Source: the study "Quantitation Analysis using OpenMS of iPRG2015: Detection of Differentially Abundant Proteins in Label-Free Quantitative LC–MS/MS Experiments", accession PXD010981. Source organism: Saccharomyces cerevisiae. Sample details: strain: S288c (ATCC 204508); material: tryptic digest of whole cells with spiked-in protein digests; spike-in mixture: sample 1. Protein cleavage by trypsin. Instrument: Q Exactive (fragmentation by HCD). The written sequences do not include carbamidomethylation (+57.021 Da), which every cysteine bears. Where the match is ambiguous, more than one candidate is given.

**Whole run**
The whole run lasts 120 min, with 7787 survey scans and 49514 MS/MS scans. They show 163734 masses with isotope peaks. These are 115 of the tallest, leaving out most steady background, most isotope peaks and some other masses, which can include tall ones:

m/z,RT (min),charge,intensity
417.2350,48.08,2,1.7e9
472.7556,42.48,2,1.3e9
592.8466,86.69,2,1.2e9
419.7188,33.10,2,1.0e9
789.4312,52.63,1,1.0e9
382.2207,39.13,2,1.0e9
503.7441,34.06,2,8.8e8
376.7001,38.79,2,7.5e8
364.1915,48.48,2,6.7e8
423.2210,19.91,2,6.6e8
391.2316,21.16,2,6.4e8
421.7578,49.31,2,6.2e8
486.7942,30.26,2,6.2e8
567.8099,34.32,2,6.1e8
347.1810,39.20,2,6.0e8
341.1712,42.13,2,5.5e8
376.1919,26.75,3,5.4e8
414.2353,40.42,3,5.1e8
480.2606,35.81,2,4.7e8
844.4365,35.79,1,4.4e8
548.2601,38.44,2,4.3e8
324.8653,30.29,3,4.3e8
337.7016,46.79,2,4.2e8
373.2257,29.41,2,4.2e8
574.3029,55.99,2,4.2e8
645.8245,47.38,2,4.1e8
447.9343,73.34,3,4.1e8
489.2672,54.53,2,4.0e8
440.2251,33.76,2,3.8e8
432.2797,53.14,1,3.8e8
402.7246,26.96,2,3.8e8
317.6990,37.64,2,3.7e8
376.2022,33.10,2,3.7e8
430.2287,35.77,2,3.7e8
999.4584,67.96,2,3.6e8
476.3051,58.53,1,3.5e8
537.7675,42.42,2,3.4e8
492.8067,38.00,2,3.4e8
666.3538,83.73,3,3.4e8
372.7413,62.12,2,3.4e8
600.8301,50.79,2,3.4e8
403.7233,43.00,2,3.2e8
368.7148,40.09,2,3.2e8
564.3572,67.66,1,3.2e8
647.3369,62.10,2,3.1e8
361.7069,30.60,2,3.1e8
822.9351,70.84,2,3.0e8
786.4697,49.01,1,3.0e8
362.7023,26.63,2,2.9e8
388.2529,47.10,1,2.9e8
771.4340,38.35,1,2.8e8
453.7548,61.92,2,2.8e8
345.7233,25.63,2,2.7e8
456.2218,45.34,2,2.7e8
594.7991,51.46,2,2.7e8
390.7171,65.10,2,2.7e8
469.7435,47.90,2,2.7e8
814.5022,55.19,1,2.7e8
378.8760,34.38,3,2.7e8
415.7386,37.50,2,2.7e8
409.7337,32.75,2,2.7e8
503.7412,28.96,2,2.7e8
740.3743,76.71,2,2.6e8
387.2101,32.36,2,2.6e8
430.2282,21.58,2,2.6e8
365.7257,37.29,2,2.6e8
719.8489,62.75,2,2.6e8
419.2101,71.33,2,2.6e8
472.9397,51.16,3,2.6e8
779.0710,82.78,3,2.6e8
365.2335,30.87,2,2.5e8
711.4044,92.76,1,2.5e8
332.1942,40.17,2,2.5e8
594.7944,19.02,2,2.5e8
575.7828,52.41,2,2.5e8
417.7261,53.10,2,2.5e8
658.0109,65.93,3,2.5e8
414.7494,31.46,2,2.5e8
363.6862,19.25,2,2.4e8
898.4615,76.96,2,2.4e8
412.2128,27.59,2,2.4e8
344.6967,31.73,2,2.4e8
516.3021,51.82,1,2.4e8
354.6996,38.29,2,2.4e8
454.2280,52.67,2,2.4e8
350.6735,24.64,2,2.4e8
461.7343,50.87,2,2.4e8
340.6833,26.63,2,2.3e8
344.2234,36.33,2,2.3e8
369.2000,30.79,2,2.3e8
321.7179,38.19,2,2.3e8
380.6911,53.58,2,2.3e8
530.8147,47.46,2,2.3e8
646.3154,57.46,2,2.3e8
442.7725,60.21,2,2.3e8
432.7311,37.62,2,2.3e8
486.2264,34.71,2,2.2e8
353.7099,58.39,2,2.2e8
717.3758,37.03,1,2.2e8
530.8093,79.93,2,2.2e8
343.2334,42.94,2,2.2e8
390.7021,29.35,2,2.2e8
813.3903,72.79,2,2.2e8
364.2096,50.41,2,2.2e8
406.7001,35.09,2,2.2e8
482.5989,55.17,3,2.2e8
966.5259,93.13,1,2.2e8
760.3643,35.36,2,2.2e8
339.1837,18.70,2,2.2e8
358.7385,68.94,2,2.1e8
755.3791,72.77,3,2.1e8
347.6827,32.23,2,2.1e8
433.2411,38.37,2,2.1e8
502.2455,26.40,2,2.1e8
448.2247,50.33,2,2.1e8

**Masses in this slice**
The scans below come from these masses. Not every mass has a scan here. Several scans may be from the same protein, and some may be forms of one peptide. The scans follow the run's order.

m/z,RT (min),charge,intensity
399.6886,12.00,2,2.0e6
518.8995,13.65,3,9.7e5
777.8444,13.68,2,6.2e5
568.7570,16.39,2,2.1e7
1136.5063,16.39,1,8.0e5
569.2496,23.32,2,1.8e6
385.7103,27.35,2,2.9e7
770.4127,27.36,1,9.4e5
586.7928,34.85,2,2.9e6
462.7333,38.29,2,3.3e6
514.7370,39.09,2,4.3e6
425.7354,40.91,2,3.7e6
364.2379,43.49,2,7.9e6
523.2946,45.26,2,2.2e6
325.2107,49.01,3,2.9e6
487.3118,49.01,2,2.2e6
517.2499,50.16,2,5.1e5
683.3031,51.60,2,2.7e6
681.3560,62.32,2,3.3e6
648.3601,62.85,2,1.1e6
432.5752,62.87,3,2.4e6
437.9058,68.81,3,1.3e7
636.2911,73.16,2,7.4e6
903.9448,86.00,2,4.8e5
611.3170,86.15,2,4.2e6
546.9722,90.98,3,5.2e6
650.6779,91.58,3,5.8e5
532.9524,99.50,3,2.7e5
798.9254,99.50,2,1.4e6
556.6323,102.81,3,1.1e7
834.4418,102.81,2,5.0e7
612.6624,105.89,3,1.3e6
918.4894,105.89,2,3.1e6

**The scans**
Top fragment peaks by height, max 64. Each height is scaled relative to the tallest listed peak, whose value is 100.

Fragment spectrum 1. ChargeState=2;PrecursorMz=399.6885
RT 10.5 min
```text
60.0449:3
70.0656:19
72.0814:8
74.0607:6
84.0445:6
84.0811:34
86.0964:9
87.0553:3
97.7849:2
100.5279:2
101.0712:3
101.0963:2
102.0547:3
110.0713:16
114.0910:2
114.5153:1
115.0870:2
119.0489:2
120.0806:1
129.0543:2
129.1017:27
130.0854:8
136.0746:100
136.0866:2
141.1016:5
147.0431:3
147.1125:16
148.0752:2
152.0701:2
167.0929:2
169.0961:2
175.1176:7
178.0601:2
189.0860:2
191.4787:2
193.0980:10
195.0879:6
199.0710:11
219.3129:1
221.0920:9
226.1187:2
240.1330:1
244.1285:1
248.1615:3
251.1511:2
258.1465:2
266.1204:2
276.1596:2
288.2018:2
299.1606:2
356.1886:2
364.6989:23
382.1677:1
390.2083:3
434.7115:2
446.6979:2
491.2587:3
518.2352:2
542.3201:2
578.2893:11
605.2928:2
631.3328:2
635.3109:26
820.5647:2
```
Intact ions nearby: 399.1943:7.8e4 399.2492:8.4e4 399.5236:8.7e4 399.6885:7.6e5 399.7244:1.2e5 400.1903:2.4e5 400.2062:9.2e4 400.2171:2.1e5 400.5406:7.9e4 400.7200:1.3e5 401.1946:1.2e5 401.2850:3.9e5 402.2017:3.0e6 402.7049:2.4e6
Peptide: YGSTNTR
Confidence in the match: 0.98
From: Multiprotein-bridging factor 1 (MBF1, O14467)
Marked peaks: 175.1176 y1 | 390.2083 y3 | 491.2587 y4 | 578.2893 y5 | 635.3109 y6 | 221.0920 b2 | 193.0980 a2 | 60.0449 Imm-S | 74.0607 Imm-T | 87.0553 Imm-N | 136.0746 Imm-Y

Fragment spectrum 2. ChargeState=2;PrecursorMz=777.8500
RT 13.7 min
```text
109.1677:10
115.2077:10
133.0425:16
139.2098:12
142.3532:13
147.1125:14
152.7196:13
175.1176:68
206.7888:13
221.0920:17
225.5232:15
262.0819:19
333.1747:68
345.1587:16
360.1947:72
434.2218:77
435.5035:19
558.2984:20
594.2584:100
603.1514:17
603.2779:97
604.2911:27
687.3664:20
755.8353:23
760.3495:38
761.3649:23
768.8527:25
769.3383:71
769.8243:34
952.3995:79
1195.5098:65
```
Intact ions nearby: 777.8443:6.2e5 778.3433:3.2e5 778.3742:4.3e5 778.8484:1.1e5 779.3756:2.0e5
Peptide: YGSTNTRGDNEGQR
Confidence in the match: 0.90
From: Multiprotein-bridging factor 1 (MBF1, O14467)
Marked peaks: 175.1176 y1 | 360.1947 y3 | 603.2779 y5 | 221.0920 b2 | 952.3995 b9 | 769.3383 precursor-NH3 2+

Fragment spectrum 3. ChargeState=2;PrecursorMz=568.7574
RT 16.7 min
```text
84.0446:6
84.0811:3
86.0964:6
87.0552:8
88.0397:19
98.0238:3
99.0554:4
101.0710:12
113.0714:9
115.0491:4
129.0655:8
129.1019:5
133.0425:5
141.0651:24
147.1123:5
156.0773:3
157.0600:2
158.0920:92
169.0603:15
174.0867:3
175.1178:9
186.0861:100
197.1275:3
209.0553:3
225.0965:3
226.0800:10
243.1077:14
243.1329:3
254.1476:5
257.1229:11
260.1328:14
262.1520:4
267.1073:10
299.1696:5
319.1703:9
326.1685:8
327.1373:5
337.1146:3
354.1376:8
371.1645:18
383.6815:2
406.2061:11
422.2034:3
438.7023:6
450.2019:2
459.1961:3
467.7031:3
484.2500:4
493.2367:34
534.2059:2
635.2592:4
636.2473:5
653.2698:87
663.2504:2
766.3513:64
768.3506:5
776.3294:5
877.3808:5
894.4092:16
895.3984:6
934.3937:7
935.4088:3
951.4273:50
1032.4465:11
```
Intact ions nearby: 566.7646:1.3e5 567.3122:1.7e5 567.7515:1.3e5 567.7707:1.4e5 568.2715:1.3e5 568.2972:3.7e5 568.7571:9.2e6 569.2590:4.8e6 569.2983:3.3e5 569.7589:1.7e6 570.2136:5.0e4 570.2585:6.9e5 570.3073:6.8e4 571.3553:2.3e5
Peptide: NAGQICSSGSR
Confidence in the match: 0.99
From: Magnesium-activated aldehyde dehydrogenase, cytosolic (ALD6, P54115)
Marked peaks: 175.1178 y1 | 262.1520 y2 | 319.1703 y3 | 406.2061 y4 | 493.2367 y5 | 653.2698 y6 | 327.1373 y6 2+ | 766.3513 y7 | 383.6815 y7 2+ | 894.4092 y8 | 951.4273 y9 | 186.0861 b2 | 243.1077 b3 | 371.1645 b4 | 484.2500 b5 | 635.2592 y6-H2O | 636.2473 y6-NH3 | 877.3808 y8-NH3 | 438.7023 y8-H2O 2+ | 934.3937 y9-NH3 | 467.7031 y9-NH3 2+ | 169.0603 b2-NH3 | 225.0965 b3-H2O | 226.0800 b3-NH3 | 354.1376 b4-NH3 | 87.0552 a1 | 158.0920 a2 | 129.0655 internal AG | 257.1229 internal AGQ | 299.1696 internal GQI | 84.0446 Imm-Q-NH3 | 86.0964 Imm-L/I | 101.0710 Imm-Q | 133.0425 Imm-C(cam)

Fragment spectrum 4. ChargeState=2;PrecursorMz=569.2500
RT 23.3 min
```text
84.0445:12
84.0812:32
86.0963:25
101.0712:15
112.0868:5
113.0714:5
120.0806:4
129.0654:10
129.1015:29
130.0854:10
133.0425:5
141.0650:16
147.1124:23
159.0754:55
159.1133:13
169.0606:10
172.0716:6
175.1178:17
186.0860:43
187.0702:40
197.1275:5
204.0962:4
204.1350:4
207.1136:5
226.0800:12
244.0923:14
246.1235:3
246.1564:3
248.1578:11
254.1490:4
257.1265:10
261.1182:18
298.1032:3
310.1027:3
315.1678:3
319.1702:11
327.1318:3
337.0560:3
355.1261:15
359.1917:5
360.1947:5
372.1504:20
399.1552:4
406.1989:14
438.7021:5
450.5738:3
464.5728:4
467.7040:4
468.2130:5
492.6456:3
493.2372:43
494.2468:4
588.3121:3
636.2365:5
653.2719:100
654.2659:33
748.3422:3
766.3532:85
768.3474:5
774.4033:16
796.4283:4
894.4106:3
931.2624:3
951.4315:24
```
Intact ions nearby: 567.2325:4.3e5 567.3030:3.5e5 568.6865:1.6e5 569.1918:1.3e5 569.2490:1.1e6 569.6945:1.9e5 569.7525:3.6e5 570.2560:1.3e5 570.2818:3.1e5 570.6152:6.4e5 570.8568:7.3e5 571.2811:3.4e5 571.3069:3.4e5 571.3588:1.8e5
Against scan 3, this peptide measures about 0.99 Da heavier. Shared peaks include that scan's y3, y4, y5, y6, y6 2+, y7, y8 and y9. Shifted by that mass: that scan's b2 to 187.0702, b3 to 244.0923, b4 to 372.1504.
Peptide: N(+0.98)AGQICSSGSR
Confidence in the match: 0.98
From: Magnesium-activated aldehyde dehydrogenase, cytosolic (ALD6, P54115)
Marked peaks: 175.1178 y1 | 319.1702 y3 | 406.1989 y4 | 493.2372 y5 | 653.2719 y6 | 327.1318 y6 2+ | 766.3532 y7 | 894.4106 y8 | 951.4315 y9 | 187.0702 b2 | 244.0923 b3 | 372.1504 b4 | 636.2365 y6-NH3 | 748.3422 y7-H2O | 438.7021 y8-H2O 2+ | 467.7040 y9-NH3 2+ | 169.0606 b2-H2O | 226.0800 b3-H2O | 355.1261 b4-NH3 | 468.2130 b5-NH3 | 159.0754 a2 | 129.0654 internal AG | 186.0860 internal GQ | 84.0445 Imm-Q-NH3 | 86.0963 Imm-L/I | 101.0712 Imm-Q | 112.0868 Imm-R-NH3 | 133.0425 Imm-C(cam)

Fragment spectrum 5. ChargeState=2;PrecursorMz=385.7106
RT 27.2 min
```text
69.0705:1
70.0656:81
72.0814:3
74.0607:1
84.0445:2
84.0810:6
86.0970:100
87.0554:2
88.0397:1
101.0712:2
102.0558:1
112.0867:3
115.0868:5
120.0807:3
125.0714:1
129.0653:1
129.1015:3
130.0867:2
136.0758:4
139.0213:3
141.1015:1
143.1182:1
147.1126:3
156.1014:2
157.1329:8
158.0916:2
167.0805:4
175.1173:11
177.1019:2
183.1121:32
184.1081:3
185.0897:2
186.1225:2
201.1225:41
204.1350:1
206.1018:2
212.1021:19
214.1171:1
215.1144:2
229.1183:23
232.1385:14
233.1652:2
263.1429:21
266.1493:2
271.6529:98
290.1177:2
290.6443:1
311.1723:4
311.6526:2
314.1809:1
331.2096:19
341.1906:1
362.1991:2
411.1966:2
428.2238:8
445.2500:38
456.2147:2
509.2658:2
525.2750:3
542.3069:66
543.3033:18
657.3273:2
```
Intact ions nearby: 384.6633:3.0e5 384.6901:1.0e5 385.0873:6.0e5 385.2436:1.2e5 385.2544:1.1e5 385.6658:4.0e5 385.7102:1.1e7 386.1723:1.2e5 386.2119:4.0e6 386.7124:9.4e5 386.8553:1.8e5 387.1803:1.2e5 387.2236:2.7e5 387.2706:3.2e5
Peptide: LDPNVGR
Confidence in the match: 0.99
From: Multiprotein-bridging factor 1 (MBF1, O14467)
Marked peaks: 175.1173 y1 | 232.1385 y2 | 331.2096 y3 | 445.2500 y4 | 542.3069 y5 | 271.6529 y5 2+ | 657.3273 y6 | 229.1183 b2 | 158.0916 y1-NH3 | 215.1144 y2-NH3 | 314.1809 y3-NH3 | 428.2238 y4-NH3 | 525.2750 y5-NH3 | 263.1429 y5-NH3 2+ | 201.1225 a2 | 184.1081 internal PN-CO | 186.1225 internal NV-CO | 212.1021 internal PN | 214.1171 internal NV | 311.1723 internal PNV | 70.0656 Imm-P | 72.0814 Imm-V | 86.0970 Imm-L/I | 87.0554 Imm-N | 88.0397 Imm-D | 112.0867 Imm-R-NH3

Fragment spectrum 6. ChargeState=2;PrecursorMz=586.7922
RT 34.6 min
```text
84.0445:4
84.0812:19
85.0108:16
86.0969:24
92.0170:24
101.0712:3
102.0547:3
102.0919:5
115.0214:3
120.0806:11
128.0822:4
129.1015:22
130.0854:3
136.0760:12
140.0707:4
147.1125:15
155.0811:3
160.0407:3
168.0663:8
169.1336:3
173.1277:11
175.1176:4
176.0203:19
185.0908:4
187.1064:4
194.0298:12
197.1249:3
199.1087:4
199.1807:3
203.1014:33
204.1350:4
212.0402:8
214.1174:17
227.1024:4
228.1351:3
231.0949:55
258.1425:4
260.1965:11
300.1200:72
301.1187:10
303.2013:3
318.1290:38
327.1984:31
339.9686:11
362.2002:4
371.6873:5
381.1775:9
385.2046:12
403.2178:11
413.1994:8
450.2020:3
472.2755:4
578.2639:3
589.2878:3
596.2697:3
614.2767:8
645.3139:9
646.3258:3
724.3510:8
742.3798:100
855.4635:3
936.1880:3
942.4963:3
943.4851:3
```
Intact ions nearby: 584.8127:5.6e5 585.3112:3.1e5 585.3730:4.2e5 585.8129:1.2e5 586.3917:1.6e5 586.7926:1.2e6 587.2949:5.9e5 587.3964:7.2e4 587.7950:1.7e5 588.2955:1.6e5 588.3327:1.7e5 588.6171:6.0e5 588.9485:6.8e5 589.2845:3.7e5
Peptide: TESIPGPESQK
Confidence in the match: 0.99
From: 4-aminobutyrate aminotransferase (UGA1, P17649)
Marked peaks: 147.1125 y1 | 362.2002 y3 | 645.3139 y6 | 742.3798 y7 | 371.6873 y7 2+ | 855.4635 y8 | 942.4963 y9 | 231.0949 b2 | 318.1290 b3 | 129.1015 y1-H2O | 130.0854 y1-NH3 | 258.1425 y2-NH3 | 724.3510 y7-H2O | 300.1200 b3-H2O | 413.1994 b4-H2O | 203.1014 a2 | 155.0811 internal PG | 199.1087 internal PE-CO | 227.1024 internal PE | 381.1775 internal PGPE | 596.2697 internal PGPESQ | 84.0445 Imm-E-H2O | 84.0812 Imm-K-NH3 | 86.0969 Imm-L/I | 101.0712 Imm-Q | 102.0547 Imm-E

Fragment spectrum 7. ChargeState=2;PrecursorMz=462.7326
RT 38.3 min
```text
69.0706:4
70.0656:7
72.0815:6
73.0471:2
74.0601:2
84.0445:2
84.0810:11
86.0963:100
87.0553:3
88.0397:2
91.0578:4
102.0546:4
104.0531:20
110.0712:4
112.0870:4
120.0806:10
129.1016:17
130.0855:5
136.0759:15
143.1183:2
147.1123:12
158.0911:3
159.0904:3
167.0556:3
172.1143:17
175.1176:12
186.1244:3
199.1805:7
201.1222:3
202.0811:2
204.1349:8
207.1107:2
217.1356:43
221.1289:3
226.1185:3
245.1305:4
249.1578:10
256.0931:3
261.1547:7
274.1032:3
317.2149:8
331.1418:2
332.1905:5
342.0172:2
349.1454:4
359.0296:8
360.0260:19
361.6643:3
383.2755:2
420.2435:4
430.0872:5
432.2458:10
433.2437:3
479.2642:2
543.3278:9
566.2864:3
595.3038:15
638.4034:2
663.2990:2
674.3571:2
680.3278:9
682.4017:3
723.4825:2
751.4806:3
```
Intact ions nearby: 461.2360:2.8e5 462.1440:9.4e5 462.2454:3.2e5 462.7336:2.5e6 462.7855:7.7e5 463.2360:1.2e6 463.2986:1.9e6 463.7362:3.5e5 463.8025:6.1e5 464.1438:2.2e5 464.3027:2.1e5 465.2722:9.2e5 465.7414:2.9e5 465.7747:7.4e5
Peptide: MINSFANK
Confidence in the match: 0.99
From: Lysophospholipase 2 (PLB2, Q03674)
Marked peaks: 147.1123 y1 | 261.1547 y2 | 332.1905 y3 | 479.2642 y4 | 566.2864 y5 | 680.3278 y6 | 245.1305 b2 | 129.1016 y1-H2O | 130.0855 y1-NH3 | 663.2990 y6-NH3 | 217.1356 a2 | 202.0811 internal NS | 84.0810 Imm-K-NH3 | 86.0963 Imm-L/I | 87.0553 Imm-N | 104.0531 Imm-M | 120.0806 Imm-F

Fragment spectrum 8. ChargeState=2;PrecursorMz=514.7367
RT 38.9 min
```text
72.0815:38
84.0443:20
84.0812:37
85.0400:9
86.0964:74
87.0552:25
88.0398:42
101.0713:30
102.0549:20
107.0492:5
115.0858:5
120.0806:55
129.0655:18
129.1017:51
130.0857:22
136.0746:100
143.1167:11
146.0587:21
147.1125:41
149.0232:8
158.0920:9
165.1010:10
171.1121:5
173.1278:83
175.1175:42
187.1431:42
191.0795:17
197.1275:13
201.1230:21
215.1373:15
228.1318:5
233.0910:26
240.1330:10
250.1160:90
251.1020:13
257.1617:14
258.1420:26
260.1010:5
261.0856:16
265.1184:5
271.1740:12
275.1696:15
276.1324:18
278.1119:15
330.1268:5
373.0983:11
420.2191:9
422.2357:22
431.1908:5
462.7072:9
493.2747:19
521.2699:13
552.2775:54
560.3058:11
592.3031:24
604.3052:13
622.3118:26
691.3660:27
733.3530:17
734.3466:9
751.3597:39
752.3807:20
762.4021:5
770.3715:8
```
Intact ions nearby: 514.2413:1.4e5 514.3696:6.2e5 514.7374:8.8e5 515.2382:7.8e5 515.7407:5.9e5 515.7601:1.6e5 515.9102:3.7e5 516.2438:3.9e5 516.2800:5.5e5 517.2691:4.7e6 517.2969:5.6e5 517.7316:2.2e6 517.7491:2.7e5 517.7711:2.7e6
Peptide: NYEEAFQK
Confidence in the match: 0.99
From: Carbamoyl phosphate synthase arginine-specific large chain (CPA2, P03965)
Marked peaks: 147.1125 y1 | 275.1696 y2 | 422.2357 y3 | 493.2747 y4 | 622.3118 y5 | 751.3597 y6 | 278.1119 b2 | 129.1017 y1-H2O | 130.0857 y1-NH3 | 257.1617 y2-H2O | 258.1420 y2-NH3 | 604.3052 y5-H2O | 733.3530 y6-H2O | 260.1010 b2-H2O | 261.0856 b2-NH3 | 87.0552 a1 | 250.1160 a2 | 330.1268 internal EEA | 84.0443 Imm-E-H2O | 84.0812 Imm-K-NH3 | 101.0713 Imm-Q | 102.0549 Imm-E | 120.0806 Imm-F | 136.0746 Imm-Y

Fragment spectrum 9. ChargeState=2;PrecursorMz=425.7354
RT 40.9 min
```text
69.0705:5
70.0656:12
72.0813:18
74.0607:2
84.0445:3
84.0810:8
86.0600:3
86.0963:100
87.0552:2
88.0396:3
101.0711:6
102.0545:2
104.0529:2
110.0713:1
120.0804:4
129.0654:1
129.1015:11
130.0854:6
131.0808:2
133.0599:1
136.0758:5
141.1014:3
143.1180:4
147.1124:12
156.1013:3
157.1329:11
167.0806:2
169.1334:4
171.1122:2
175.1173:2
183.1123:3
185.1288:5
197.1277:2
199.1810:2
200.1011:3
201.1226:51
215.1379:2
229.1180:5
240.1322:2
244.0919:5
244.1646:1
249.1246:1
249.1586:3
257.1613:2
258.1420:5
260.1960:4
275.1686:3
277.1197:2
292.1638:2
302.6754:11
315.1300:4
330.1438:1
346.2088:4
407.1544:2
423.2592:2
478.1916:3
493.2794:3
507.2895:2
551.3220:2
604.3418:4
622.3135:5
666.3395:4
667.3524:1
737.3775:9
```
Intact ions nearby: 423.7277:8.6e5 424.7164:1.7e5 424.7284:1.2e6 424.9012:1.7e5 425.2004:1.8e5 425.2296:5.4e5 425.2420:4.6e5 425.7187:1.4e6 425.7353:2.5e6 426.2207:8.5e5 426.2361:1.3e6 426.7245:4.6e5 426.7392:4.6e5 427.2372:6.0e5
Peptide: IADQYLK
Confidence in the match: 0.99
From: Protein CBP3, mitochondrial (CBP3, P21560)
Marked peaks: 147.1124 y1 | 260.1960 y2 | 423.2592 y3 | 551.3220 y4 | 666.3395 y5 | 737.3775 y6 | 185.1288 b2 | 129.1015 y1-H2O | 130.0854 y1-NH3 | 157.1329 a2 | 244.0919 internal DQ | 315.1300 internal ADQ | 407.1544 internal DQY | 478.1916 internal ADQY | 84.0445 Imm-Q-NH3 | 84.0810 Imm-K-NH3 | 86.0963 Imm-L/I | 88.0396 Imm-D | 101.0711 Imm-Q | 136.0758 Imm-Y

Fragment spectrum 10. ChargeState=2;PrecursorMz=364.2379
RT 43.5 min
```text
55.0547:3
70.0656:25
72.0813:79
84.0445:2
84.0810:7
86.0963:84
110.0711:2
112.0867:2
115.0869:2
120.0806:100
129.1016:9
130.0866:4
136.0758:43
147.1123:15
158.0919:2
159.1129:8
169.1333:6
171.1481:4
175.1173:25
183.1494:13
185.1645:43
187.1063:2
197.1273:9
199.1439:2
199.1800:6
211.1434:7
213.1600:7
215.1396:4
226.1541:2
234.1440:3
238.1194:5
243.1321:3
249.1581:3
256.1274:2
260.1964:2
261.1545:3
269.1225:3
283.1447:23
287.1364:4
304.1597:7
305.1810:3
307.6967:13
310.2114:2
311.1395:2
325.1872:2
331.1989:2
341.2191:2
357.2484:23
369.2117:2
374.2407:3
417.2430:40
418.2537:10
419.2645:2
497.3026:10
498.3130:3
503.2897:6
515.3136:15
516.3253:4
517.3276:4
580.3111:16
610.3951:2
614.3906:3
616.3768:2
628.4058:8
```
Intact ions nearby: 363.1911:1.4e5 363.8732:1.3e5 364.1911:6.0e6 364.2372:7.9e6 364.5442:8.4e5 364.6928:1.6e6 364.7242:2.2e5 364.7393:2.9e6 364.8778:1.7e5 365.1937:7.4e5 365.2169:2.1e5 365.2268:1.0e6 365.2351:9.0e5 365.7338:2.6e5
Peptide: VLGTPIK
Confidence in the match: 0.98
From: Carbamoyl phosphate synthase arginine-specific large chain (CPA2, P03965) (or a close relative)
Marked peaks: 147.1123 y1 | 260.1964 y2 | 357.2484 y3 | 515.3136 y5 | 628.4058 y6 | 213.1600 b2 | 129.1016 y1-H2O | 130.0866 y1-NH3 | 497.3026 y5-H2O | 249.1581 y5-H2O 2+ | 610.3951 y6-H2O | 185.1645 a2 | 183.1494 internal PI-CO | 211.1434 internal PI | 238.1194 internal GTP-H2O | 256.1274 internal GTP | 369.2117 internal LGTP | 70.0656 Imm-P | 72.0813 Imm-V | 84.0810 Imm-K-NH3 | 86.0963 Imm-L/I

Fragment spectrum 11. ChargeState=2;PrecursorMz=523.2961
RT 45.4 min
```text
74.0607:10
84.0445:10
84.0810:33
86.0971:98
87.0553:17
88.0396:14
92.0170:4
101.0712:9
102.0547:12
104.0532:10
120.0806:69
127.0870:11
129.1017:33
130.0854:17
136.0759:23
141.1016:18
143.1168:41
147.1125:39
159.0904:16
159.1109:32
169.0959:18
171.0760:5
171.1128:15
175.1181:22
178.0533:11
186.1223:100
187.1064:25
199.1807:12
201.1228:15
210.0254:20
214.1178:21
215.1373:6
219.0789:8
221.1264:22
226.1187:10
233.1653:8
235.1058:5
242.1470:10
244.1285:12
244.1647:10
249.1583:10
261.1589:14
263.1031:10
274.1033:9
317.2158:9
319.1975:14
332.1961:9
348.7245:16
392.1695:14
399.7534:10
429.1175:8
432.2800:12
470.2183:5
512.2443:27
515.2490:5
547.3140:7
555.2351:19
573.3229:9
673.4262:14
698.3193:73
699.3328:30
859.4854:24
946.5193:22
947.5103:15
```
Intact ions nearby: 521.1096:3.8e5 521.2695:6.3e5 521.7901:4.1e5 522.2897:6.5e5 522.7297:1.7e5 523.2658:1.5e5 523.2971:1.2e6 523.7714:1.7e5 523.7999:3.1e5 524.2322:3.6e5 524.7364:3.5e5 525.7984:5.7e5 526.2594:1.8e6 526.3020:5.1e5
Peptide: VSGELQITAK
Confidence in the match: 0.99
From: ER-derived vesicles protein ERV41 (ERV41, Q04651)
Marked peaks: 147.1125 y1 | 319.1975 y3 | 432.2800 y4 | 673.4262 y6 | 859.4854 y8 | 946.5193 y9 | 187.1064 b2 | 244.1285 b3 | 129.1017 y1-H2O | 130.0854 y1-NH3 | 201.1228 y2-NH3 | 169.0959 b2-H2O | 226.1187 b3-H2O | 159.1109 a2 | 274.1033 internal SGE | 74.0607 Imm-T | 84.0445 Imm-E-H2O | 84.0810 Imm-K-NH3 | 86.0971 Imm-L/I | 101.0712 Imm-Q | 102.0547 Imm-E

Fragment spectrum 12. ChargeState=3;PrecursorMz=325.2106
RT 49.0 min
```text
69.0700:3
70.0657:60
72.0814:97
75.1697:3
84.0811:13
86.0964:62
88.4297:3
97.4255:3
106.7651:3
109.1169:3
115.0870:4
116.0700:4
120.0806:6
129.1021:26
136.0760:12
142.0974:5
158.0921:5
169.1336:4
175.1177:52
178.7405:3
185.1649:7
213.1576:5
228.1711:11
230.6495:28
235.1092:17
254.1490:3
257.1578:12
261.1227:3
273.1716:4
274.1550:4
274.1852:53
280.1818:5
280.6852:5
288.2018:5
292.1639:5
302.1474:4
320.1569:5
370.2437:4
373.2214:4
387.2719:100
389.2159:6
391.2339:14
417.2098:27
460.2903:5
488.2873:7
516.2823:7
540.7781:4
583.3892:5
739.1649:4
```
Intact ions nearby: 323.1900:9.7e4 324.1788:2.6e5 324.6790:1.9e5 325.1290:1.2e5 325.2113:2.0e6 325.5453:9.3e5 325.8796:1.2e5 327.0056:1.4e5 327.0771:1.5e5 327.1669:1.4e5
Peptide: VKYPVIVR
Confidence in the match: 0.98
From: Carbamoyl phosphate synthase arginine-specific large chain (CPA2, P03965)
Marked peaks: 175.1177 y1 | 274.1852 y2 | 387.2719 y3 | 583.3892 y5 | 228.1711 b2 | 391.2339 b3 | 488.2873 b4 | 158.0921 y1-NH3 | 257.1578 y2-NH3 | 370.2437 y3-NH3 | 373.2214 b3-H2O | 460.2903 a4 | 185.1649 internal VI-CO | 213.1576 internal VI | 261.1227 internal YP | 292.1639 internal KY | 389.2159 internal KYP | 70.0657 Imm-P | 72.0814 Imm-V | 84.0811 Imm-K-NH3 | 86.0964 Imm-L/I | 136.0760 Imm-Y

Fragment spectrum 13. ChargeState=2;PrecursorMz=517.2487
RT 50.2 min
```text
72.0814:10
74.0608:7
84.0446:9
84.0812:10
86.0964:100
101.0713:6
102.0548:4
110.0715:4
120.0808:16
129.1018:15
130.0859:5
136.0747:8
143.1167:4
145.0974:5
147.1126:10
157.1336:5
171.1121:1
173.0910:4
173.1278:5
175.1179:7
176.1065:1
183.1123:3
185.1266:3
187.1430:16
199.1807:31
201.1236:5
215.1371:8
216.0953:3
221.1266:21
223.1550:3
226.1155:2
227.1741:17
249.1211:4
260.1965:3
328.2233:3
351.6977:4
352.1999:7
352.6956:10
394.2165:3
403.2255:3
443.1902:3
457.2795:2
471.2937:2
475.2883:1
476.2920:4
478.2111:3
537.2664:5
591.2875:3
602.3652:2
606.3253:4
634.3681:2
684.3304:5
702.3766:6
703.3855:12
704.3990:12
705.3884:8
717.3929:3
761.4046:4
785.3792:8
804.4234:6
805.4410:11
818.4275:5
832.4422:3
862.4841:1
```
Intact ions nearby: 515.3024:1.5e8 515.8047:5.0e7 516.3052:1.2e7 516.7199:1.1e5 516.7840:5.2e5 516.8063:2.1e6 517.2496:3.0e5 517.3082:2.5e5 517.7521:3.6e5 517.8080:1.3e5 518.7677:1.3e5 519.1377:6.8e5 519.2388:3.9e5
Peptide: TFTFSTSSR
Confidence in the match: 0.70
From: Ubiquitin ligase-binding protein BUL2 (BUL2, Q03758), if the peptide is right
Marked peaks: 175.1179 y1 | 537.2664 y5 | 684.3304 y6 | 785.3792 y7 | 249.1211 b2 | 74.0608 a1 | 221.1266 a2 | 120.0808 Imm-F

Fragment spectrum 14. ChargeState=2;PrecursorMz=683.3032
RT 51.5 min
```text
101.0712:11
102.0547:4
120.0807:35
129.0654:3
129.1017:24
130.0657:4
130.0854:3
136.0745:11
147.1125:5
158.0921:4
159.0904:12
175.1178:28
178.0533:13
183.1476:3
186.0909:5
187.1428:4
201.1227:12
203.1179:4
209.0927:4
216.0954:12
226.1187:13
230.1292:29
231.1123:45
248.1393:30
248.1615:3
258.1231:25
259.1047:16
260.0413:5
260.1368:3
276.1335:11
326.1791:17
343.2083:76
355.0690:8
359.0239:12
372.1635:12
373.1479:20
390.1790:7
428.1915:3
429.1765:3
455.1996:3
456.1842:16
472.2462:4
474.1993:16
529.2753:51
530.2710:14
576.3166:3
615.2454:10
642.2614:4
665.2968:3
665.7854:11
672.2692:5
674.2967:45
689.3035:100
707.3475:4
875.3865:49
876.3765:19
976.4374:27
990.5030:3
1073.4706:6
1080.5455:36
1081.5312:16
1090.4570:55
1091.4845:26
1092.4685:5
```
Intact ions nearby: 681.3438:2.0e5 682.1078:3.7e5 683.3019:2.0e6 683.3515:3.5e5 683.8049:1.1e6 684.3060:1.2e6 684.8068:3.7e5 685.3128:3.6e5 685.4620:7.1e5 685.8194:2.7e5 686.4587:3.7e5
Peptide: QFNTWCGEPAR
Confidence in the match: 0.99
From: 4-aminobutyrate aminotransferase (UGA1, P17649)
Marked peaks: 175.1178 y1 | 343.2083 y3 | 472.2462 y4 | 529.2753 y5 | 689.3035 y6 | 875.3865 y7 | 976.4374 y8 | 1090.4570 y9 | 276.1335 b2 | 390.1790 b3 | 158.0921 y1-NH3 | 326.1791 y3-NH3 | 672.2692 y6-NH3 | 258.1231 b2-H2O | 259.1047 b2-NH3 | 372.1635 b3-H2O | 373.1479 b3-NH3 | 474.1993 b4-NH3 | 101.0712 a1 | 248.1393 a2 | 674.2967 precursor-H2O 2+ | 102.0547 Imm-E | 120.0807 Imm-F | 159.0904 Imm-W

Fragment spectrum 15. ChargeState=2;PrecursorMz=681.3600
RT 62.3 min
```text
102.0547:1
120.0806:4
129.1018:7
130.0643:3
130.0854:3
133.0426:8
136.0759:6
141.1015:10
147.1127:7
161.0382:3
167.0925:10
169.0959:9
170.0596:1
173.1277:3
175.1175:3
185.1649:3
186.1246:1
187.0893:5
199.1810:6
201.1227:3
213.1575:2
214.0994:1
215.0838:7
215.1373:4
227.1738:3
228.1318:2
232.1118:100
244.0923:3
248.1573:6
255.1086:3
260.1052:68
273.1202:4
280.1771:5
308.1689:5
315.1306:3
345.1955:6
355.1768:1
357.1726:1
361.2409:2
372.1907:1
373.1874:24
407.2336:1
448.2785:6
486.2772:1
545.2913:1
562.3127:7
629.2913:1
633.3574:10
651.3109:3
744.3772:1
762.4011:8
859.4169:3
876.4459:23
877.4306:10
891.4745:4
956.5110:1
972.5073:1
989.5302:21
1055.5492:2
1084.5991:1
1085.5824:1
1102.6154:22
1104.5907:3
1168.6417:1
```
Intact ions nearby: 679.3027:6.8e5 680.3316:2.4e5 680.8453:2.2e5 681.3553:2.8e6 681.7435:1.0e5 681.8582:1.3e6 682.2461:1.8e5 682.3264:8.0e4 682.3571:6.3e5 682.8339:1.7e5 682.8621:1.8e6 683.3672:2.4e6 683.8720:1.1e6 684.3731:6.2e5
Peptide: CVIINEANSLTK
Confidence in the match: 0.99
From: Replication factor C subunit 5 (RFC5, P38251)
Marked peaks: 147.1127 y1 | 248.1573 y2 | 361.2409 y3 | 448.2785 y4 | 562.3127 y5 | 633.3574 y6 | 762.4011 y7 | 876.4459 y8 | 989.5302 y9 | 1102.6154 y10 | 260.1052 b2 | 373.1874 b3 | 486.2772 b4 | 129.1018 y1-H2O | 130.0854 y1-NH3 | 545.2913 y5-NH3 | 744.3772 y7-H2O | 859.4169 y8-NH3 | 972.5073 y9-NH3 | 1084.5991 y10-H2O | 1085.5824 y10-NH3 | 355.1768 b3-H2O | 133.0426 a1 | 232.1118 a2 | 345.1955 a3 | 173.1277 internal SL-CO | 199.1810 internal II-CO | 201.1227 internal SL | 215.1373 internal LT | 227.1738 internal II | 244.0923 internal NE | 255.1086 internal ANS-H2O | 273.1202 internal ANS | 315.1306 internal NEA | 102.0547 Imm-E

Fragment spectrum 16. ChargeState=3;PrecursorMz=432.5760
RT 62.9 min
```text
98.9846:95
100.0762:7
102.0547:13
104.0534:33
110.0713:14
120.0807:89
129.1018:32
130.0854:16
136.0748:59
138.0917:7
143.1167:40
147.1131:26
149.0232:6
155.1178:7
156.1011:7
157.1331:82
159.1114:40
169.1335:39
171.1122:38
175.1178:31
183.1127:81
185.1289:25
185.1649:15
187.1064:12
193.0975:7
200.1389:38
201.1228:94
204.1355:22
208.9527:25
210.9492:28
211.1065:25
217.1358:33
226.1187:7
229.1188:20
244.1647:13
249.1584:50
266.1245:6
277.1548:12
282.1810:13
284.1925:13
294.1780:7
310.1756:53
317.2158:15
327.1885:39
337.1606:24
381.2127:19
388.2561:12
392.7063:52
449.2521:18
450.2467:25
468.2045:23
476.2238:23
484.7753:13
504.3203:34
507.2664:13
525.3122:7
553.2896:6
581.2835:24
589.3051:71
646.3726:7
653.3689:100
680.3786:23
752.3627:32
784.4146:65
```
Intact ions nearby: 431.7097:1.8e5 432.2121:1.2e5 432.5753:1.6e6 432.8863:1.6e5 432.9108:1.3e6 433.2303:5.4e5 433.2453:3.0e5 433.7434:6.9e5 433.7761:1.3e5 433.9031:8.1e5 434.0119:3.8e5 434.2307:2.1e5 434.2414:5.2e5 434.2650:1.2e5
Peptide: EVVALMGAHALGK
Confidence in the match: 0.99
From: Cytochrome c peroxidase, mitochondrial (CCP1, P00431)
Marked peaks: 147.1131 y1 | 204.1355 y2 | 317.2158 y3 | 159.1114 y3 2+ | 388.2561 y4 | 525.3122 y5 | 653.3689 y7 | 327.1885 y7 2+ | 784.4146 y8 | 392.7063 y8 2+ | 449.2521 y9 2+ | 484.7753 y10 2+ | 229.1188 b2 | 129.1018 y1-H2O | 130.0854 y1-NH3 | 187.1064 y2-NH3 | 211.1065 b2-H2O | 310.1756 b3-H2O | 381.2127 b4-H2O | 102.0547 a1 | 201.1228 a2 | 266.1245 internal GAH | 337.1606 internal GAHA | 104.0534 Imm-M | 110.0713 Imm-H

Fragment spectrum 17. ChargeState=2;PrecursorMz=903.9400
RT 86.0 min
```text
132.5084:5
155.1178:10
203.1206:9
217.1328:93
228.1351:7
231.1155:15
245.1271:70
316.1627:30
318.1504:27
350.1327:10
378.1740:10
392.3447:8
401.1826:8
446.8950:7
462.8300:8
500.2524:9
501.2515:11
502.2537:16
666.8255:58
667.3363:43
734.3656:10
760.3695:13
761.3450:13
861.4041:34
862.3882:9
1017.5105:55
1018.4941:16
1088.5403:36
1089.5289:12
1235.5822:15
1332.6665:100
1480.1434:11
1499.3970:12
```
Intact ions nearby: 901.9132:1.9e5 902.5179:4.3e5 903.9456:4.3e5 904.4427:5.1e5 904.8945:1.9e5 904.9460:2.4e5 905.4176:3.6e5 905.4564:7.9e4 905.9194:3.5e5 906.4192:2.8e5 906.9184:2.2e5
Peptide: VMPFPFAGVTNQQNEK
Confidence in the match: 0.90
From: Ubiquitin ligase-binding protein BUL2 (BUL2, Q03758)
Marked peaks: 760.3695 y6 | 861.4041 y7 | 1017.5105 y9 | 1088.5403 y10 | 1235.5822 y11 | 1332.6665 y12 | 666.8255 y12 2+ | 231.1155 b2 | 500.2524 y4-H2O | 203.1206 a2 | 217.1328 internal PF-CO | 228.1351 internal AGV | 245.1271 internal PF

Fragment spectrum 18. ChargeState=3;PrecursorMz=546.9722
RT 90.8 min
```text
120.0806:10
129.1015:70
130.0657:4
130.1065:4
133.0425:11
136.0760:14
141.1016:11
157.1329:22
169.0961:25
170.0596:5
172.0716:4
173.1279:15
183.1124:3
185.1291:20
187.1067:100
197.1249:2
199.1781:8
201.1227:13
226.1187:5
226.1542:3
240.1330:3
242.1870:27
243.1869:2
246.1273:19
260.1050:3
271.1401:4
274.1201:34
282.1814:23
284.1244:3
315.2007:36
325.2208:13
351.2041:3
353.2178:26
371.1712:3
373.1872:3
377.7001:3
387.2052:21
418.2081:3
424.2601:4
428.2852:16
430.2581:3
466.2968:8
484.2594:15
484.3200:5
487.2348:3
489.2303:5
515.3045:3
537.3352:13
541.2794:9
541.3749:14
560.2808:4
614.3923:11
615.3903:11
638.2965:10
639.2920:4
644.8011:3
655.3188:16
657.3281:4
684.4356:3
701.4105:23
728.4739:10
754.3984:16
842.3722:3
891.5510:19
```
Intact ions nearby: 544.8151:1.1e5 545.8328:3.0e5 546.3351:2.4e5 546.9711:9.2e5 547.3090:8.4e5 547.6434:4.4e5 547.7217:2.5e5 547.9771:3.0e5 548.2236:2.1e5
Peptide: IAPALAMGNVCILKPA
Confidence in the match: 0.99
From: Magnesium-activated aldehyde dehydrogenase, cytosolic (ALD6, P54115)
Marked peaks: 187.1067 y2 | 315.2007 y3 | 428.2852 y4 | 541.3749 y5 | 701.4105 y6 | 351.2041 y6 2+ | 185.1291 b2 | 282.1814 b3 | 353.2178 b4 | 466.2968 b5 | 537.3352 b6 | 169.0961 y2-H2O | 157.1329 a2 | 325.2208 a4 | 240.1330 internal APA | 260.1050 internal AMG | 271.1401 internal GNV | 373.1872 internal VCI | 387.2052 internal CIL | 484.2594 internal PALAM | 487.2348 internal NVCI | 541.2794 internal PALAMG | 133.0425 Imm-C(cam)

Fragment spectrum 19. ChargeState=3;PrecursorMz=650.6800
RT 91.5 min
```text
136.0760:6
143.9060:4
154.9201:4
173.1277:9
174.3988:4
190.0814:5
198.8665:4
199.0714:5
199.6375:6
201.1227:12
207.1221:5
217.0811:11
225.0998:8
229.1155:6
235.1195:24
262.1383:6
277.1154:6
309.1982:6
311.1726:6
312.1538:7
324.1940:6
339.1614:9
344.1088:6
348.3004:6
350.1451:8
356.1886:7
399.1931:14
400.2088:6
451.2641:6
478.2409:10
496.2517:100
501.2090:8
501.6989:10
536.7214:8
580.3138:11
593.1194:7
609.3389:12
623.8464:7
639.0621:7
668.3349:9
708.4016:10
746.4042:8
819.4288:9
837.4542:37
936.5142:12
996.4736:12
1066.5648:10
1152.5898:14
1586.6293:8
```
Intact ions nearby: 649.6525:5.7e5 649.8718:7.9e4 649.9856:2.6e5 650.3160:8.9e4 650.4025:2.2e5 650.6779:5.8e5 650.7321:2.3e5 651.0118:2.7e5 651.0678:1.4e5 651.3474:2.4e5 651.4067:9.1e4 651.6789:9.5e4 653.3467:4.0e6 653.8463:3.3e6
Peptide: QNLIESISEVEVLPHDK
Confidence in the match: 0.90
From: Protein phosphatase 1 regulatory subunit SDS22 (SDS22, P36047)
Marked peaks: 262.1383 y2 | 399.1931 y3 | 496.2517 y4 | 609.3389 y5 | 708.4016 y6 | 837.4542 y7 | 936.5142 y8 | 1152.5898 y10 | 356.1886 b3 | 478.2409 y4-H2O | 819.4288 y7-H2O | 225.0998 b2-H2O | 339.1614 b3-NH3 | 451.2641 b4-H2O | 580.3138 b5-H2O | 668.3349 b6-NH3 | 173.1277 internal SI-CO | 199.0714 internal ES-H2O | 201.1227 internal SI | 207.1221 internal PH-CO | 217.0811 internal ES | 235.1195 internal PH | 350.1451 internal PHD

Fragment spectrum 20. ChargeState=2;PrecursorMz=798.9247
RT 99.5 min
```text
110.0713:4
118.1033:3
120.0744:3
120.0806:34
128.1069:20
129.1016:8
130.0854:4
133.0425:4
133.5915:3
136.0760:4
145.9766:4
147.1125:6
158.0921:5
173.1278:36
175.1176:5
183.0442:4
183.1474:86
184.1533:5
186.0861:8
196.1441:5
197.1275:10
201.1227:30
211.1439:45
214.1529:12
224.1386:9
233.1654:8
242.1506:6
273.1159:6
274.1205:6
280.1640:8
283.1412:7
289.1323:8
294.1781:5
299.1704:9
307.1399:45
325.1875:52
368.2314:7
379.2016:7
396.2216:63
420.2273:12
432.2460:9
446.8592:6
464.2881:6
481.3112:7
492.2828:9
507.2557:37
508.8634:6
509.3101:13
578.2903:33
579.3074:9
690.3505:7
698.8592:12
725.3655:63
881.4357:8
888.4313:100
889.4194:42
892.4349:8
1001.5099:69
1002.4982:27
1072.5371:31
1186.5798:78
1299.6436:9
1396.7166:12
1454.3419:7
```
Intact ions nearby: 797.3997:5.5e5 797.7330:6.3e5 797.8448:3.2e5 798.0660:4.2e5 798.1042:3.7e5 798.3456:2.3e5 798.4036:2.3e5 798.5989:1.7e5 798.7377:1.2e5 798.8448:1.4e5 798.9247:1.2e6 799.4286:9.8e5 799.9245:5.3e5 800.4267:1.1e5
Peptide: VTPLNALYFASLCK
Confidence in the match: 0.99
From: Magnesium-activated aldehyde dehydrogenase, cytosolic (ALD6, P54115)
Marked peaks: 147.1125 y1 | 307.1399 y2 | 420.2273 y3 | 507.2557 y4 | 578.2903 y5 | 725.3655 y6 | 888.4313 y7 | 1001.5099 y8 | 1072.5371 y9 | 1186.5798 y10 | 1299.6436 y11 | 1396.7166 y12 | 698.8592 y12 2+ | 201.1227 b2 | 129.1016 y1-H2O | 130.0854 y1-NH3 | 289.1323 y2-H2O | 690.3505 y12-NH3 2+ | 280.1640 b3-H2O | 579.3074 b6-NH3 | 173.1278 a2 | 158.0921 internal NA-CO | 183.1474 internal PL-CO | 186.0861 internal NA | 211.1439 internal PL | 274.1205 internal LC | 299.1704 internal LNA | 325.1875 internal PLN | 396.2216 internal PLNA | 120.0806 Imm-F | 133.0425 Imm-C(cam) | 136.0760 Imm-Y

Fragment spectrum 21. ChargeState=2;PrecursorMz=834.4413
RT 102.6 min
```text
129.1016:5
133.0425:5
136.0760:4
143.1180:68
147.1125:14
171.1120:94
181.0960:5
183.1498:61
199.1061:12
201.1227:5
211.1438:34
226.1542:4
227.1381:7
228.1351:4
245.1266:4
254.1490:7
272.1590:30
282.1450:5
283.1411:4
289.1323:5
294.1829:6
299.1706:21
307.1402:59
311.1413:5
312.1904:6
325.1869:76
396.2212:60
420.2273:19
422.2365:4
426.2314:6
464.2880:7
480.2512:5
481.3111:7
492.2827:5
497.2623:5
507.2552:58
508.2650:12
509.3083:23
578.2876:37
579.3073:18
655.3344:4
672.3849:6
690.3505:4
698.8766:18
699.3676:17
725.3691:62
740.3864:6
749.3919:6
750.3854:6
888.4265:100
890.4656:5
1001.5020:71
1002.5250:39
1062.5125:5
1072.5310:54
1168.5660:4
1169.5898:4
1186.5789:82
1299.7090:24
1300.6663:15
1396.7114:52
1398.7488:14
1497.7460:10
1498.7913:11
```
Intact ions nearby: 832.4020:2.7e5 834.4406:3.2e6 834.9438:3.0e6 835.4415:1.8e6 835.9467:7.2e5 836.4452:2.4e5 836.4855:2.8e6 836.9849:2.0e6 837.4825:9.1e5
Compared with scan 20, this peptide measures about 71.03 Da heavier. The peaks in common include that scan's y4, y5, y6, y7, y8, y9, y10 and y12. Moved by the same mass: scan 20's b2 to 272.1590 (b3 here).
Peptide: AVTPLNALYFASLCK
Confidence in the match: 0.99
From: Magnesium-activated aldehyde dehydrogenase, cytosolic (ALD6, P54115)
Marked peaks: 147.1125 y1 | 307.1402 y2 | 420.2273 y3 | 507.2552 y4 | 578.2876 y5 | 725.3691 y6 | 888.4265 y7 | 1001.5020 y8 | 1072.5310 y9 | 1186.5789 y10 | 1396.7114 y12 | 698.8766 y12 2+ | 1497.7460 y13 | 749.3919 y13 2+ | 171.1120 b2 | 272.1590 b3 | 129.1016 y1-H2O | 289.1323 y2-H2O | 1168.5660 y10-H2O | 690.3505 y12-NH3 2+ | 740.3864 y13-H2O 2+ | 254.1490 b3-H2O | 464.2880 b5-H2O | 579.3073 b6-NH3 | 143.1180 a2 | 181.0960 internal TP-H2O | 183.1498 internal PL-CO | 199.1061 internal TP | 201.1227 internal VT | 211.1438 internal PL | 228.1351 internal LN | 299.1706 internal LNA | 312.1904 internal TPL | 325.1869 internal PLN | 396.2212 internal PLNA | 426.2314 internal TPLN | 509.3083 internal PLNAL | 133.0425 Imm-C(cam) | 136.0760 Imm-Y

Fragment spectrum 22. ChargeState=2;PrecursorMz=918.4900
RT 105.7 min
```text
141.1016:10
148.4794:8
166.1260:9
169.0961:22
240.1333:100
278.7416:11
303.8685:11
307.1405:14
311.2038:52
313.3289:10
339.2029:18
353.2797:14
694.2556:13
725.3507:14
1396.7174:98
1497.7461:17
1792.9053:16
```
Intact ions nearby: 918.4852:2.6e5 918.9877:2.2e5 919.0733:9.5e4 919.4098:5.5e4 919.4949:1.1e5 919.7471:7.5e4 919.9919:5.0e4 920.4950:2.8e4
Compared with scan 21, the neutral mass is about 168.10 Da heavier. Recurring here: that scan's y2, y12 and y13. Moved by the same mass: scan 21's b2 to 339.2029 (b4 here).
Peptide: PAAVTPLNALYFASLCK
Confidence in the match: 0.90
From: Magnesium-activated aldehyde dehydrogenase, cytosolic (ALD6, P54115)
Marked peaks: 307.1405 y2 | 725.3507 y6 | 1396.7174 y12 | 1497.7461 y13 | 169.0961 b2 | 240.1333 b3 | 339.2029 b4 | 141.1016 a2 | 311.2038 a4

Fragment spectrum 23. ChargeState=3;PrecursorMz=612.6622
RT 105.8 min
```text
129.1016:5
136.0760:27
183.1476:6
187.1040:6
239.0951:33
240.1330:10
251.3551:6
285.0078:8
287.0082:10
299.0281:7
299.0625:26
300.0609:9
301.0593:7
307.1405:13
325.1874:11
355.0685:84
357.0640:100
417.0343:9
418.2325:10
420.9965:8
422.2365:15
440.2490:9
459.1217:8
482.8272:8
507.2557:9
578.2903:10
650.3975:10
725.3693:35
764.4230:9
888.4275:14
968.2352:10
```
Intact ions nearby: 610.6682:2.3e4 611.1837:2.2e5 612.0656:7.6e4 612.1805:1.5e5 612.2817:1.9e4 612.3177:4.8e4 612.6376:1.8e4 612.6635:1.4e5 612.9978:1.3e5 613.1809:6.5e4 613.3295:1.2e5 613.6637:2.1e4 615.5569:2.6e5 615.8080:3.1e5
Relative to scan 21, the neutral mass is about 168.10 Da heavier. Recurring here: that scan's y2, y4, y5, y6 and y7. Shifted by that mass: scan 21's b3 to 440.2490 (b5 here).
Peptide: PAAVTPLNALYFASLCK
Confidence in the match: 0.99
From: Magnesium-activated aldehyde dehydrogenase, cytosolic (ALD6, P54115)
Marked peaks: 307.1405 y2 | 507.2557 y4 | 578.2903 y5 | 725.3693 y6 | 888.4275 y7 | 240.1330 b3 | 440.2490 b5 | 650.3975 b7 | 764.4230 b8 | 129.1016 y1-H2O | 422.2365 b5-H2O | 325.1874 internal PLN | 136.0760 Imm-Y

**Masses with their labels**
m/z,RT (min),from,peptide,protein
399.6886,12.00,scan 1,YGSTNTR,MBF1
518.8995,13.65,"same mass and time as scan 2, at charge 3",YGSTNTRGDNEGQR,MBF1
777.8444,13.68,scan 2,YGSTNTRGDNEGQR,MBF1
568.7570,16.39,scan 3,NAGQICSSGSR,ALD6
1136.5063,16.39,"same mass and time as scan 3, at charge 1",NAGQICSSGSR,ALD6
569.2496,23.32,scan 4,N(+0.98)AGQICSSGSR,ALD6
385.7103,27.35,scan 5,LDPNVGR,MBF1
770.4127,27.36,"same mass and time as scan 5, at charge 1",LDPNVGR,MBF1
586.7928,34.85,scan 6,TESIPGPESQK,UGA1
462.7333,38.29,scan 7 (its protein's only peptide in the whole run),MINSFANK,PLB2 (rests on one peptide)
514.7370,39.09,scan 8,NYEEAFQK,CPA2
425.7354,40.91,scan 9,IADQYLK,CBP3
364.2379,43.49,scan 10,VLGTPIK,CPA2 (or a close relative)
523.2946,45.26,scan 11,VSGELQITAK,ERV41
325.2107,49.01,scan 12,VKYPVIVR,CPA2
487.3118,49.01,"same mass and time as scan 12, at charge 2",VKYPVIVR,CPA2
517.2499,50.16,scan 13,TFTFSTSSR (uncertain),"BUL2, if the peptide is right"
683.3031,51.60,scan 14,QFNTWCGEPAR,UGA1
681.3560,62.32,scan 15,CVIINEANSLTK,RFC5
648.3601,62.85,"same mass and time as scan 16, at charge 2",EVVALMGAHALGK,CCP1
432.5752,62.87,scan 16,EVVALMGAHALGK,CCP1
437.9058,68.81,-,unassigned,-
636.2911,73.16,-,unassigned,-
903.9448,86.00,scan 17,VMPFPFAGVTNQQNEK,BUL2
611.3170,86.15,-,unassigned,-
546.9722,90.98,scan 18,IAPALAMGNVCILKPA,ALD6
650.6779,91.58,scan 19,QNLIESISEVEVLPHDK,SDS22
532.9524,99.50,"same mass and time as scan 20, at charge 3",VTPLNALYFASLCK,ALD6
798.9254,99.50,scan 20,VTPLNALYFASLCK,ALD6
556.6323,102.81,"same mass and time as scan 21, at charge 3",AVTPLNALYFASLCK,ALD6
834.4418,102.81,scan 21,AVTPLNALYFASLCK,ALD6
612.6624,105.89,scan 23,PAAVTPLNALYFASLCK,ALD6
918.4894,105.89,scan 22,PAAVTPLNALYFASLCK,ALD6

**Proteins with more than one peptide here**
- Scans 1, 2 and 5: 3 peptides of Multiprotein-bridging factor 1 (MBF1, O14467). These scans cover residues 48-61 and 77-83 of its 151 residues.
- Scans 3, 4, 18, 20, 21, 22 and 23: 5 peptides of Magnesium-activated aldehyde dehydrogenase, cytosolic (ALD6, P54115). These scans cover residues 183-213 and 301-311 of its 500 residues.
- Scans 6 and 14: 2 peptides of 4-aminobutyrate aminotransferase (UGA1, P17649). These scans cover residues 19-29 and 348-358 of its 471 residues.
- Scans 8, 10 and 12: 3 peptides of Carbamoyl phosphate synthase arginine-specific large chain (CPA2, P03965). These scans cover residues 136-142, 183-190 and 407-414 of its 1118 residues. 1 of the peptides could also come from a close relative.